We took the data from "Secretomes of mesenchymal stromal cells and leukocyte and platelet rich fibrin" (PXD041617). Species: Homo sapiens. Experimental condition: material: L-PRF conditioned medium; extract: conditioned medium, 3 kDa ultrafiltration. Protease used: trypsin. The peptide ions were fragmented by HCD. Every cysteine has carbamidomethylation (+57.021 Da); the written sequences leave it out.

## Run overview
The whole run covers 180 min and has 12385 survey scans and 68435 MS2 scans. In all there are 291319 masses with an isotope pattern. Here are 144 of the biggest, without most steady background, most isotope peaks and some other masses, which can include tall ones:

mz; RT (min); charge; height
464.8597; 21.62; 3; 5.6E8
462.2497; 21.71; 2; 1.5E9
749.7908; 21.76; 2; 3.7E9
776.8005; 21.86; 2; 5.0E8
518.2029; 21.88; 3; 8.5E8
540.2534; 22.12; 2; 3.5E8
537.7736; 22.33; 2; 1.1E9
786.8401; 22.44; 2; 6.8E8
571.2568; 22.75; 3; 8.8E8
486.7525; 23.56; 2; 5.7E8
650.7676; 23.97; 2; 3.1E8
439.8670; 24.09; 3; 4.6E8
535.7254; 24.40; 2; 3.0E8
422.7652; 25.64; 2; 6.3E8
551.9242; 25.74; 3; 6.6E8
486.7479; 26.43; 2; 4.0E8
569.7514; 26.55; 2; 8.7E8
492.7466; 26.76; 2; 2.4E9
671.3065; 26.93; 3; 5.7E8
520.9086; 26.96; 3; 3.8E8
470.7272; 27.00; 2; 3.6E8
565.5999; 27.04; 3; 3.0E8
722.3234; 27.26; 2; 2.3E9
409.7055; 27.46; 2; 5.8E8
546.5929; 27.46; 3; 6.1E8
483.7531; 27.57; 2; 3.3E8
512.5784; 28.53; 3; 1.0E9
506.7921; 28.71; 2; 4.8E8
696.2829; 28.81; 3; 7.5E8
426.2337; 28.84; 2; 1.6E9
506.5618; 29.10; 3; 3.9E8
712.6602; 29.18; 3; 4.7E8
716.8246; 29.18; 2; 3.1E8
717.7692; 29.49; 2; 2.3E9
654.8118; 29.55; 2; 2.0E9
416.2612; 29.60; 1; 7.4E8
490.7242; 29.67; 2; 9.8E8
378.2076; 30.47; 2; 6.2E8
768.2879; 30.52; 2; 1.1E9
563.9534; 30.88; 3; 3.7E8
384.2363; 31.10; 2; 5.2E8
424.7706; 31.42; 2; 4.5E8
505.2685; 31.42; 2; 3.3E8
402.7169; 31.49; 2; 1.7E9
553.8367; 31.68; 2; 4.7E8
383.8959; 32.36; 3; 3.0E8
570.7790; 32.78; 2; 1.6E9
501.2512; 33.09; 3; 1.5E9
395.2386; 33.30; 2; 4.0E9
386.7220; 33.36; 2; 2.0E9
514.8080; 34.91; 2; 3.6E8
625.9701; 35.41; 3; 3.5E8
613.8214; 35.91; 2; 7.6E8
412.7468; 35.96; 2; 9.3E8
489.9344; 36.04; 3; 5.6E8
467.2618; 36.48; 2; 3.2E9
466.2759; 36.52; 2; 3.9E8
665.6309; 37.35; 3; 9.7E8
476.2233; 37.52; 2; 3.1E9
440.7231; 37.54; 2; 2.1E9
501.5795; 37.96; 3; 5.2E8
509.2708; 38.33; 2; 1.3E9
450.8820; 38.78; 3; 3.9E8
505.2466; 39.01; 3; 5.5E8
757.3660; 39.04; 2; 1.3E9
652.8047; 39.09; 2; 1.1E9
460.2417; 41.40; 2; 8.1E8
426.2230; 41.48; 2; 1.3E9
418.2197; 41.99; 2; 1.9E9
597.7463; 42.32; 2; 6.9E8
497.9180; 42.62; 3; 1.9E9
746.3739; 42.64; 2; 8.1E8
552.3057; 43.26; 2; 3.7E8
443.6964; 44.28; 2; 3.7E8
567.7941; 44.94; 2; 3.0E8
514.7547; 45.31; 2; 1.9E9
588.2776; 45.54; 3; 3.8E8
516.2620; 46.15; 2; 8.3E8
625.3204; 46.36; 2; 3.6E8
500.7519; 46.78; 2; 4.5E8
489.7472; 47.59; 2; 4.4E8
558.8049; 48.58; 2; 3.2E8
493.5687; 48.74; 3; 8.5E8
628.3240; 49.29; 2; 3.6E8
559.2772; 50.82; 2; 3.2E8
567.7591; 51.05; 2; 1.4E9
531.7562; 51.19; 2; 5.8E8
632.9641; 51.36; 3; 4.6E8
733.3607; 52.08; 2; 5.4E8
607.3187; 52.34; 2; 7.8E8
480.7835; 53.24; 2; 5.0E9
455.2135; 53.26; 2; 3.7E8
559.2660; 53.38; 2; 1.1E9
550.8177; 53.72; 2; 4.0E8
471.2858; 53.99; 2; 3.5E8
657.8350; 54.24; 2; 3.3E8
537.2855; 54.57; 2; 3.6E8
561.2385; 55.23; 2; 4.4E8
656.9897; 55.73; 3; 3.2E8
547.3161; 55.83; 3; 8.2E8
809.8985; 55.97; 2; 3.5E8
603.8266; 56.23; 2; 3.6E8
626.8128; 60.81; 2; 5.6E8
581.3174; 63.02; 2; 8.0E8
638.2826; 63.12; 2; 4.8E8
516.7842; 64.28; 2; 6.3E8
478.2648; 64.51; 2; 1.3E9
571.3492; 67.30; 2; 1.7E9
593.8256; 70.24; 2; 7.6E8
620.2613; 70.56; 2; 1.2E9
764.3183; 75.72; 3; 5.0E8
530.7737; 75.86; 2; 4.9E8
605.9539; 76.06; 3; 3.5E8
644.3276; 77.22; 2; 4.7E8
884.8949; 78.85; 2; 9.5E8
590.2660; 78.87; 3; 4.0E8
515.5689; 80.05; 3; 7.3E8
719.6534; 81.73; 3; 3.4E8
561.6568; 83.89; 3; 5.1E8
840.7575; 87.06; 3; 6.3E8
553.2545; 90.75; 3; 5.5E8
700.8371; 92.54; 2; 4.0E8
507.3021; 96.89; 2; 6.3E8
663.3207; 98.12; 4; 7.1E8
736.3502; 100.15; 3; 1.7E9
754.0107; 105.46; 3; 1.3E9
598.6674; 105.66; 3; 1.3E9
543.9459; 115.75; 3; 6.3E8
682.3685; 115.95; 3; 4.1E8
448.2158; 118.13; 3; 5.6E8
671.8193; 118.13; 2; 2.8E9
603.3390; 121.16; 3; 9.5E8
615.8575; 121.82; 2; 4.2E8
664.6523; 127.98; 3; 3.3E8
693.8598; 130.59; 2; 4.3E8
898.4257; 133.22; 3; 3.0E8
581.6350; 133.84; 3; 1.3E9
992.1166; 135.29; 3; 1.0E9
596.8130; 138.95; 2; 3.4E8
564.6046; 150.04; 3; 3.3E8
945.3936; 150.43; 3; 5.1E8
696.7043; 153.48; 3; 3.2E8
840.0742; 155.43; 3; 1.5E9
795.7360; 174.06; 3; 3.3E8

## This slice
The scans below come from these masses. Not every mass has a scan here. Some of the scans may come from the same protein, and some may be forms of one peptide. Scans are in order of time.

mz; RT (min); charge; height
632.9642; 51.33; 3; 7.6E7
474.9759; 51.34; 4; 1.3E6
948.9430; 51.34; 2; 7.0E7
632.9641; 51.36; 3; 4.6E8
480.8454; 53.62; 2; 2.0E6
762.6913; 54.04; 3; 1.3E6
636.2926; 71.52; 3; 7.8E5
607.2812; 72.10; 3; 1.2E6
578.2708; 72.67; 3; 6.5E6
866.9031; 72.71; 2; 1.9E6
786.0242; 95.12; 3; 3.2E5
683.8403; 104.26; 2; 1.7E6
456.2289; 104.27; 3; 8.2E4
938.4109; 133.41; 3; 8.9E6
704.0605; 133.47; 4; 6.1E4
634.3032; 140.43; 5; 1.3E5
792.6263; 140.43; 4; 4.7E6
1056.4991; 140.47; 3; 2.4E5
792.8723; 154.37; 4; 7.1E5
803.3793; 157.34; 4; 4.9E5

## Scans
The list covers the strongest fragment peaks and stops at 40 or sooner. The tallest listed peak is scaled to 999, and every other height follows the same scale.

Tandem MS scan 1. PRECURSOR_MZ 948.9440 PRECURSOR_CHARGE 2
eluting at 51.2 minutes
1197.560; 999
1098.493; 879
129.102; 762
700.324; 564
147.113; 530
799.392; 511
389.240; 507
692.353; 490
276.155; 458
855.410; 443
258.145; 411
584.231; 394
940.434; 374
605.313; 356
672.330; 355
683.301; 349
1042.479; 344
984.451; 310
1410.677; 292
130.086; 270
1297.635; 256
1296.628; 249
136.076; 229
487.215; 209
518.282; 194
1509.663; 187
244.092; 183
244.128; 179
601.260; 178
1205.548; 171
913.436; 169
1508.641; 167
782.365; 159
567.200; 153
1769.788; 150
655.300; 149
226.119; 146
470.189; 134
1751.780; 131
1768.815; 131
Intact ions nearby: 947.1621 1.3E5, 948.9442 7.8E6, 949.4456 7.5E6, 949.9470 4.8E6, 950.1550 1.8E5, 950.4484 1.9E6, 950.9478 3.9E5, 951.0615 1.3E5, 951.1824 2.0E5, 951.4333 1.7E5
Peak identities:
129.102,y1-H2O
130.086,y1-NH3
136.076,Imm-Y
147.113,y1
226.119,b2-H2O
244.092,internal NE
244.128,b2
258.145,y2-H2O
276.155,y2
389.240,y3
470.189,b4-NH3
487.215,b4
518.282,y4
584.231,b5-NH3
601.260,b5
605.313,y5
672.330,a6
683.301,b6-NH3
692.353,y6
700.324,b6
782.365,b7-NH3
799.392,b7
855.410,y7
913.436,b8
940.434,precursor-NH3²⁺
984.451,y8
1042.479,b9
1098.493,y9
1197.560,y10
1205.548,b10
1296.628,y11
1297.635,y11 iso1
1410.677,y12
1508.641,b13
Possible identities:
#1 KDNENVVNEYSSELEK, 0.99

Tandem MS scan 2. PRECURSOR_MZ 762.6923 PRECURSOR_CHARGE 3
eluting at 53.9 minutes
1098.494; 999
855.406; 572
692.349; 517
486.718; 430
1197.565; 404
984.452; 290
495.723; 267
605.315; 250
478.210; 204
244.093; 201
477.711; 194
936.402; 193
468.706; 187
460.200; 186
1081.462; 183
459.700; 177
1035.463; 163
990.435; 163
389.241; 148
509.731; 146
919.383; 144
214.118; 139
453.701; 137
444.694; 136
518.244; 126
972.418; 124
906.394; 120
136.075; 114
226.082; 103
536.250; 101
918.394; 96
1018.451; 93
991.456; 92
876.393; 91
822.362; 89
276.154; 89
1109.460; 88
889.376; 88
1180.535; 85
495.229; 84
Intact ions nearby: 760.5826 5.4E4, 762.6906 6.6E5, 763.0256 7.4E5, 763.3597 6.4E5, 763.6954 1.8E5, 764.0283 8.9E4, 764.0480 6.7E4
Compared with scan 1, the neutral mass is about 389.18 Da heavier. Shared peaks include scan 1's y2, y3, y5, y6, y7, y8, y9 and y10. Shifted by that mass: that scan's b4 to 876.393 (b6 here), b5 to 990.435 (b7 here).
Peak identities:
136.075,Imm-Y
214.118,internal NV
226.082,internal NE-H2O
244.093,internal NE
276.154,y2
389.241,y3
486.718,b7-H2O²⁺
495.723,b7²⁺
536.250,b8-H2O²⁺
605.315,y5
692.349,y6
855.406,y7
876.393,b6
972.418,b7-H2O
984.452,y8
990.435,b7
1081.462,y9-NH3
1098.494,y9
1180.535,y10-NH3
1197.565,y10
Possible identities:
#1 QVK(hex)DNENVVNEYSSELEK, 0.85

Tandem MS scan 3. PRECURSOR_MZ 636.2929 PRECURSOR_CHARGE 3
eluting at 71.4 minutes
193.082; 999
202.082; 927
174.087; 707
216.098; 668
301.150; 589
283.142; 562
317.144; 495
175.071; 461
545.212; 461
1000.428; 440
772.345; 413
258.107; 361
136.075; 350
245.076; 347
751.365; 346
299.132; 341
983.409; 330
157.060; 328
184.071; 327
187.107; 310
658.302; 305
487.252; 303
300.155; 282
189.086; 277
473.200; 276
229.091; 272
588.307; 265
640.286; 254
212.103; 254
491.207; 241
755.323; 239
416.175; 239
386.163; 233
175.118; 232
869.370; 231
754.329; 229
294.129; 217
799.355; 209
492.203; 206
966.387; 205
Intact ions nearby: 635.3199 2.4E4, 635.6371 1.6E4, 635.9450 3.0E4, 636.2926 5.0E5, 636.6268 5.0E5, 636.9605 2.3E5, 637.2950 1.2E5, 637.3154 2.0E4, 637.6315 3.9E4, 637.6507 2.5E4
Peak identities:
174.087,a2
175.071,y2-H2O
184.071,b2-H2O
187.107,internal SV
189.086,internal TS
193.082,y2
202.082,b2
216.098,internal SQ
229.091,internal NN
245.076,internal DE
283.142,b3-H2O
294.129,y3
299.132,internal SQT-H2O
300.155,internal VEA
301.150,b3
317.144,internal SQT
416.175,b4
491.207,y5-H2O
545.212,b5
640.286,b6-H2O
658.302,b6
754.329,b7-H2O
755.323,b7-NH3
772.345,b7
869.370,b8-NH3
983.409,b9-NH3
1000.428,b9
Possible identities:
#1 NSVDELNNNVEAVSQTSS, 0.99

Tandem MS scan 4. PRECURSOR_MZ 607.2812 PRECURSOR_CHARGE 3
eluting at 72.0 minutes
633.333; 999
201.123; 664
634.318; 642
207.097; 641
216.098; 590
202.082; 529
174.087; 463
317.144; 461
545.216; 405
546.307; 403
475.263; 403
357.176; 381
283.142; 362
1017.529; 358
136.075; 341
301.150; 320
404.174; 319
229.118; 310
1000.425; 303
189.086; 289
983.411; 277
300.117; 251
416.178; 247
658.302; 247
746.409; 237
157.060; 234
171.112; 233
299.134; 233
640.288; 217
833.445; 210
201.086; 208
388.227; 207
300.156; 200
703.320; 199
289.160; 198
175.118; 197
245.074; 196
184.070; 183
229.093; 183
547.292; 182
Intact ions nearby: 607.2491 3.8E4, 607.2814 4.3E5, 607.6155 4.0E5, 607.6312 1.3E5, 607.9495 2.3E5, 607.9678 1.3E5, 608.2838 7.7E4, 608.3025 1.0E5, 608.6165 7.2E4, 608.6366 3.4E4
Relative to scan 3, the neutral mass is about 87.04 Da lighter. The peaks in common include scan 3's b2, b3, b4, b5, b6 and b9. Moved by the same mass: scan 3's y3 to 207.097 (y2 here).
Peak identities:
171.112,internal AV
174.087,a2
184.070,b2-H2O
189.086,y2-H2O
201.086,internal EA
201.123,internal VE-CO
202.082,b2
207.097,y2
216.098,internal SQ
229.093,internal NN
229.118,internal VE
245.074,internal DE
283.142,b3-H2O
300.156,internal VEA
301.150,b3
317.144,y3-H2O
357.176,internal ELN
404.174,y4-H2O
416.178,b4
545.216,b5
640.288,b6-H2O
658.302,b6
703.320,y7-H2O
983.411,b9-NH3
1000.425,b9
Possible identities:
#1 NSVDELNNNVEAVSQTS, 0.90

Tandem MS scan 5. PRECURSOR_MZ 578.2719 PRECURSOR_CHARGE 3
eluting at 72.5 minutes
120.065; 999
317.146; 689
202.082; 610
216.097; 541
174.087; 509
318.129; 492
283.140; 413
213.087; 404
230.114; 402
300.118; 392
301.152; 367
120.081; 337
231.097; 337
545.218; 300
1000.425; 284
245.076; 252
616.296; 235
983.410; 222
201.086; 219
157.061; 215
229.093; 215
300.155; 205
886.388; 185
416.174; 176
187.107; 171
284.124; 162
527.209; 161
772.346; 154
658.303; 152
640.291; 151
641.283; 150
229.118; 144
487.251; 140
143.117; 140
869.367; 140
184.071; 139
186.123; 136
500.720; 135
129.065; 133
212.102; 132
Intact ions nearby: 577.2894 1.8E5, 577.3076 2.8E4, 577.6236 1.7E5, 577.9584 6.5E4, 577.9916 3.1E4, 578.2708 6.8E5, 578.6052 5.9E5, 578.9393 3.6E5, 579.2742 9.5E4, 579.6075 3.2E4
Against scan 4, this peptide measures about 87.03 Da lighter. Shared peaks include scan 4's b2, b3, b4, b5, b6 and b9. Shifted by that mass: scan 4's y2 to 120.065 (y1 here).
Peak identities:
120.065,y1
174.087,a2
184.071,b2-H2O
187.107,internal SV
201.086,internal EA
202.082,b2
216.097,internal SQ
229.093,internal NN
229.118,internal VE
230.114,y2-H2O
231.097,y2-NH3
245.076,internal DE
283.140,b3-H2O
284.124,b3-NH3
300.155,internal VEA
301.152,b3
317.146,y3-H2O
318.129,y3-NH3
416.174,b4
487.251,y5-H2O
527.209,b5-H2O
545.218,b5
616.296,y6-H2O
640.291,b6-H2O
641.283,b6-NH3
658.303,b6
772.346,b7
869.367,b8-NH3
886.388,b8
983.410,b9-NH3
1000.425,b9
Possible identities:
#1 NSVDELNNNVEAVSQT, 0.99

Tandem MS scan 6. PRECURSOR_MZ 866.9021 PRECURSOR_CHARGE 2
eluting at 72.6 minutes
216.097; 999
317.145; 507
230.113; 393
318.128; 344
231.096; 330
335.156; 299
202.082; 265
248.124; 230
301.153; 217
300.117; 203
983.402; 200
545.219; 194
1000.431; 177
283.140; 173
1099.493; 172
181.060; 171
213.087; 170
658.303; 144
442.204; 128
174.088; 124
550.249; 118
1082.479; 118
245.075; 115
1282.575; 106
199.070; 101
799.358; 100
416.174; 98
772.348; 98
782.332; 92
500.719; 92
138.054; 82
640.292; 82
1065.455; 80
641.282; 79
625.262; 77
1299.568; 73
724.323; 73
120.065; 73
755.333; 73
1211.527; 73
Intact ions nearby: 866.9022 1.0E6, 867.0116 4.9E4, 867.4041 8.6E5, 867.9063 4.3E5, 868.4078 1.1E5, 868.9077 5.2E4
Same neutral mass as scan 5, in a different charge state and at about the same time. Shared peaks include scan 5's b2, b3, b4, b5, b6, b7, b9 and y1.
Peak identities:
120.065,y1
174.088,a2
202.082,b2
216.097,internal SQ
230.113,y2-H2O
231.096,y2-NH3
245.075,internal DE
248.124,y2
283.140,b3-H2O
301.153,b3
317.145,y3-H2O
318.128,y3-NH3
335.156,y3
416.174,b4
442.204,internal NNNV
545.219,b5
640.292,b6-H2O
641.282,b6-NH3
658.303,b6
772.348,b7
983.402,b9-NH3
1000.431,b9
1082.479,b10-NH3
1099.493,b10
1211.527,b11-NH3
1299.568,b12
Possible identities:
#1 NSVDELNNNVEAVSQT, 0.99

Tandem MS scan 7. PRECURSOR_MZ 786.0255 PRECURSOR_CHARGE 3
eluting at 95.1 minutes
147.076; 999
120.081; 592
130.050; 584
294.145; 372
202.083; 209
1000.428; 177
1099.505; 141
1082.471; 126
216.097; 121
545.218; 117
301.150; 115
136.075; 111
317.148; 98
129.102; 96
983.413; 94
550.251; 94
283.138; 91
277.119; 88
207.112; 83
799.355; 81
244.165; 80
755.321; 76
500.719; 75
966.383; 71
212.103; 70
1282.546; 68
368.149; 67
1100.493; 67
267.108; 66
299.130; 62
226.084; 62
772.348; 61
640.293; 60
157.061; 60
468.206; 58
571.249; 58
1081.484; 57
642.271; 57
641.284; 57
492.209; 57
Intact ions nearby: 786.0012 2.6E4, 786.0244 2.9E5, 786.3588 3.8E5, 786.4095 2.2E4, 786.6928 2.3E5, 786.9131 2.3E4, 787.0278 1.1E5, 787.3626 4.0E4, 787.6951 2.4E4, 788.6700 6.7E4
Against scan 3, this peptide measures about 449.20 Da heavier. The peaks in common include scan 3's b2, b3, b5, b7 and b9. Shifted by that mass: that scan's y2 to 642.271 (y6 here).
Peak identities:
120.081,Imm-F
130.050,y1-NH3
147.076,y1
202.083,b2
216.097,internal SQ
277.119,y2-NH3
283.138,b3-H2O
294.145,y2
301.150,b3
317.148,internal SQT
468.206,y4
545.218,b5
640.293,b6-H2O
641.284,b6-NH3
642.271,y6
755.321,b7-NH3
772.348,b7
983.413,b9-NH3
1000.428,b9
1081.484,b10-H2O
1082.471,b10-NH3
1099.505,b10
1282.546,b12-NH3
Possible identities:
#1 NSVDELNNNVEAVSQTSSSSFQ, 0.90

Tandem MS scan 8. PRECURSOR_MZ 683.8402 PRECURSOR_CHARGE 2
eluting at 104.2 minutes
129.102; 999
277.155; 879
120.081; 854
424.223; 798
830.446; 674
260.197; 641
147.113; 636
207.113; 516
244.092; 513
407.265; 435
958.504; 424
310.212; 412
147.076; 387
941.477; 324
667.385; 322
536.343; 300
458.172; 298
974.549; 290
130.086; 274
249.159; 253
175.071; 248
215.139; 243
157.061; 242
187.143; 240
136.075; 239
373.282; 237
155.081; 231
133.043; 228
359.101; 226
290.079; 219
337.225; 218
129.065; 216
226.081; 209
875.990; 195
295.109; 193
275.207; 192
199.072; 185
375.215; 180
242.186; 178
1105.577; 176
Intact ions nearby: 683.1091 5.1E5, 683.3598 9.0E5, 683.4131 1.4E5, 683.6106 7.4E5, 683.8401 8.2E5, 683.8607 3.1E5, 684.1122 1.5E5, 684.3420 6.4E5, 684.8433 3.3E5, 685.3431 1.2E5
Peak identities:
120.081,Imm-F
129.102,y1-H2O
130.086,y1-NH3
136.075,Imm-Y
147.076,a2
147.113,y1
157.061,b2-H2O
175.071,b2
242.186,y2-H2O
244.092,b3-H2O
249.159,internal YL-CO
260.197,y2
277.155,internal YL
295.109,internal YM
373.282,y3
458.172,internal YMY
536.343,y4
667.385,y5
830.446,y6
941.477,y7-NH3
958.504,y7
1105.577,y8
Possible identities:
#1 SSSFQYMYLLK, 0.99

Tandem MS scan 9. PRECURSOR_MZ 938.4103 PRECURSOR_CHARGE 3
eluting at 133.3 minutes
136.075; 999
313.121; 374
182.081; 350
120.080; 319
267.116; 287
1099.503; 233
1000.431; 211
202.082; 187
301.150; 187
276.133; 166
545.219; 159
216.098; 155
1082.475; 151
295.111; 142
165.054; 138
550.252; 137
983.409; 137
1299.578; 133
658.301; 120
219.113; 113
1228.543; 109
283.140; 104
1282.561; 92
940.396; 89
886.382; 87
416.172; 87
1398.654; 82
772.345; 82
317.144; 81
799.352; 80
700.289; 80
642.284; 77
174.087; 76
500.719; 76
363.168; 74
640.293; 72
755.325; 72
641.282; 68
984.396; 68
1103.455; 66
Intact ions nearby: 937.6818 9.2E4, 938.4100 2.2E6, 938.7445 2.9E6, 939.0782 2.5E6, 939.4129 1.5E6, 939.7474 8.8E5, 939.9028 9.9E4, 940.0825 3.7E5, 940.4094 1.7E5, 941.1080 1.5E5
Against scan 7, this peptide measures about 457.15 Da heavier. The peaks in common include scan 7's b2, b3, b5, b7, b9 and b10.
Peak identities:
120.080,Imm-F
136.075,Imm-Y
174.087,a2
182.081,y1
202.082,b2
216.098,internal SQ
276.133,internal FQ
283.140,b3-H2O
295.111,y2-H2O
301.150,b3
313.121,y2
317.144,internal SQT
363.168,internal SFQ
416.172,b4
545.219,b5
640.293,b6-H2O
641.282,b6-NH3
658.301,b6
755.325,b7-NH3
772.345,b7
886.382,b8
983.409,b9-NH3
1000.431,b9
1082.475,b10-NH3
1099.503,b10
1228.543,b11
1282.561,b12-NH3
1299.578,b12
1398.654,b13
Possible identities:
#1 NSVDELNNNVEAVSQTSSSSFQYMY, 0.99

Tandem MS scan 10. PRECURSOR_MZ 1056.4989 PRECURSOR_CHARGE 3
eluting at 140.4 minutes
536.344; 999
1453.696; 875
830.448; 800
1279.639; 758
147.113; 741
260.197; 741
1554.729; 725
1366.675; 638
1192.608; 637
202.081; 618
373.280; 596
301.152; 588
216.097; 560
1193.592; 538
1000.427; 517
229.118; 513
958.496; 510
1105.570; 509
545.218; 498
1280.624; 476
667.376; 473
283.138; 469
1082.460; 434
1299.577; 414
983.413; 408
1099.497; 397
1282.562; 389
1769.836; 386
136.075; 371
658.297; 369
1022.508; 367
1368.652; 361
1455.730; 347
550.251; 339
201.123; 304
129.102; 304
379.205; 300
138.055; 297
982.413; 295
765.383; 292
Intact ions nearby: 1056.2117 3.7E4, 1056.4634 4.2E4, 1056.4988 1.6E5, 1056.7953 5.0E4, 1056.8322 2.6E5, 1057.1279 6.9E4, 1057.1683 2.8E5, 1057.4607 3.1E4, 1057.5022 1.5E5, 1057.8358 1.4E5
Against scan 9, the neutral mass is about 354.27 Da heavier. The peaks in common include that scan's b2, b3, b5, b6, b9, b10 and b12. Moved by the same mass: scan 9's y1 to 536.344 (y4 here), y2 to 667.376 (y5 here).
Peak identities:
129.102,y1-H2O
136.075,Imm-Y
147.113,y1
201.123,internal VE-CO
202.081,b2
216.097,internal SQ
229.118,internal VE
260.197,y2
283.138,b3-H2O
301.152,b3
373.280,y3
536.344,y4
545.218,b5
658.297,b6
667.376,y5
830.448,y6
958.496,y7
982.413,b9-H2O
983.413,b9-NH3
1000.427,b9
1082.460,b10-NH3
1099.497,b10
1105.570,y8
1192.608,y9
1279.639,y10
1282.562,b12-NH3
1299.577,b12
1366.675,y11
1453.696,y12
1554.729,y13
1769.836,y15
Possible identities:
#1 NSVDELNNNVEAVSQTSSSSFQYMYLLK, 0.99

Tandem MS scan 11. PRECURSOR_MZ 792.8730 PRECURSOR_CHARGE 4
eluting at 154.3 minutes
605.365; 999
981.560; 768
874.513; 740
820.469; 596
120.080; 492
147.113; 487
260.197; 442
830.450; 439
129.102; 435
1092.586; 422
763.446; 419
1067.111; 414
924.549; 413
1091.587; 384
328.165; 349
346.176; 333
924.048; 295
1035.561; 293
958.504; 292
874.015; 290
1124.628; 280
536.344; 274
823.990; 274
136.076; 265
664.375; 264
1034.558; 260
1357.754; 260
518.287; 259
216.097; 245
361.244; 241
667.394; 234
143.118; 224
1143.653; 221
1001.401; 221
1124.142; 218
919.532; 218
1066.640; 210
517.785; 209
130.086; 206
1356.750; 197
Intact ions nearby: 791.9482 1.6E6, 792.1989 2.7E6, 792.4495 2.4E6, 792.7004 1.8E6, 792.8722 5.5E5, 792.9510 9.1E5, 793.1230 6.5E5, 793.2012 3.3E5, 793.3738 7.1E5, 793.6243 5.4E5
Peak identities:
120.080,Imm-F
129.102,y1-H2O
130.086,y1-NH3
136.076,Imm-Y
147.113,y1
260.197,y2
536.344,y4
667.394,y5
830.450,y6
958.504,y7
Possible identities:
#1 NSVDELNNN(deam)VEAVSQTSSSSFQYMYLLK, 0.25
#2 NSVDELN(deam)NNVEAVSQTSSSSFQYMYLLK, 0.25
#3 NSVDELNN(deam)NVEAVSQTSSSSFQYMYLLK, 0.20
#4 N(deam)SVDELNNNVEAVSQTSSSSFQYMYLLK, 0.10

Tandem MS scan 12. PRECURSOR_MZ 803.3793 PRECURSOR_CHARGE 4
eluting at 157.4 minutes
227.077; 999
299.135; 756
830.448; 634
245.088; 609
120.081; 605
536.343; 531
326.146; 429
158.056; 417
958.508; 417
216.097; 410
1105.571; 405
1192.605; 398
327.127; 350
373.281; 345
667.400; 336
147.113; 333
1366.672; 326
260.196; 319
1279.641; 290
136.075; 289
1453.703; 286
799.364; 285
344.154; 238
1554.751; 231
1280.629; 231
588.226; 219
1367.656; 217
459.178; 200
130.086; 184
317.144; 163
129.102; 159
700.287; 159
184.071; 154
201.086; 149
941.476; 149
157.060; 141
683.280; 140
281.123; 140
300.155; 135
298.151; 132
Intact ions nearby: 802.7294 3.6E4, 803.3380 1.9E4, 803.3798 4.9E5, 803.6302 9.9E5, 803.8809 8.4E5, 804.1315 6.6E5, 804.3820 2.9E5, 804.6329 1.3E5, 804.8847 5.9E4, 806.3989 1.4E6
Relative to scan 10, the neutral mass is about 43.01 Da heavier. Recurring here: scan 10's y6, y7, y8, y9, y10, y11, y12 and y13. Moved by the same mass: that scan's b2 to 245.088, b5 to 588.226.
Peak identities:
120.081,Imm-F
129.102,y1-H2O
130.086,y1-NH3
136.075,Imm-Y
147.113,y1
158.056,b1
201.086,internal EA
216.097,internal SQ
227.077,b2-H2O
245.088,b2
260.196,y2
299.135,internal SQT-H2O
300.155,internal VEA
317.144,internal SQT
326.146,b3-H2O
327.127,b3-NH3
344.154,b3
373.281,y3
459.178,b4
536.343,y4
588.226,b5
830.448,y6
941.476,y7-NH3
958.508,y7
1105.571,y8
1192.605,y9
1279.641,y10
1366.672,y11
1367.656,y24-H2O²⁺
1453.703,y12
1554.751,y13
Possible identities:
#1 (carb)-NSVDELNNNVEAVSQTSSSSFQYMYLLK, 0.90

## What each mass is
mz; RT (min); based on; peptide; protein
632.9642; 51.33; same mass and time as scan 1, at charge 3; KDNENVVNEYSSELEK; FGB
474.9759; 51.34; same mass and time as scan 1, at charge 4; KDNENVVNEYSSELEK; FGB
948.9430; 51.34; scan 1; KDNENVVNEYSSELEK; FGB
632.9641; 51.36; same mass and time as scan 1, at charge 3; KDNENVVNEYSSELEK; FGB
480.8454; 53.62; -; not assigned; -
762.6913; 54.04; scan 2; QVK(hex)DNENVVNEYSSELEK; FGB
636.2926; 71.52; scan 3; NSVDELNNNVEAVSQTSS; FGB
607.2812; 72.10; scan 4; NSVDELNNNVEAVSQTS; FGB
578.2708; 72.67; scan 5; NSVDELNNNVEAVSQT; FGB
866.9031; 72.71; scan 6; NSVDELNNNVEAVSQT; FGB
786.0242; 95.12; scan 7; NSVDELNNNVEAVSQTSSSSFQ; FGB
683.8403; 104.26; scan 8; SSSFQYMYLLK; FGB
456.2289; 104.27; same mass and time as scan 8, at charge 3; SSSFQYMYLLK; FGB
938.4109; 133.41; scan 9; NSVDELNNNVEAVSQTSSSSFQYMY; FGB
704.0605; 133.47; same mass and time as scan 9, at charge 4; NSVDELNNNVEAVSQTSSSSFQYMY; FGB
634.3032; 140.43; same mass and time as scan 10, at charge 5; NSVDELNNNVEAVSQTSSSSFQYMYLLK; FGB
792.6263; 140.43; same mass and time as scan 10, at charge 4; NSVDELNNNVEAVSQTSSSSFQYMYLLK; FGB
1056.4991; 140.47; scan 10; NSVDELNNNVEAVSQTSSSSFQYMYLLK; FGB
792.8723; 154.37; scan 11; NSVDELNNN(deam)VEAVSQTSSSSFQYMYLLK (only a guess); FGB, if the peptide is right
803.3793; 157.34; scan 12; (carb)-NSVDELNNNVEAVSQTSSSSFQYMYLLK; FGB

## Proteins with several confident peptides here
- Scans 1, 2, 3, 4, 5, 6, 7, 8, 9, 10 and 12: 9 peptides of Fibrinogen beta chain (FGB, P02675). These scans cover residues 125-152 and 161-178 of its 491 residues. Scan 11 may belong here too.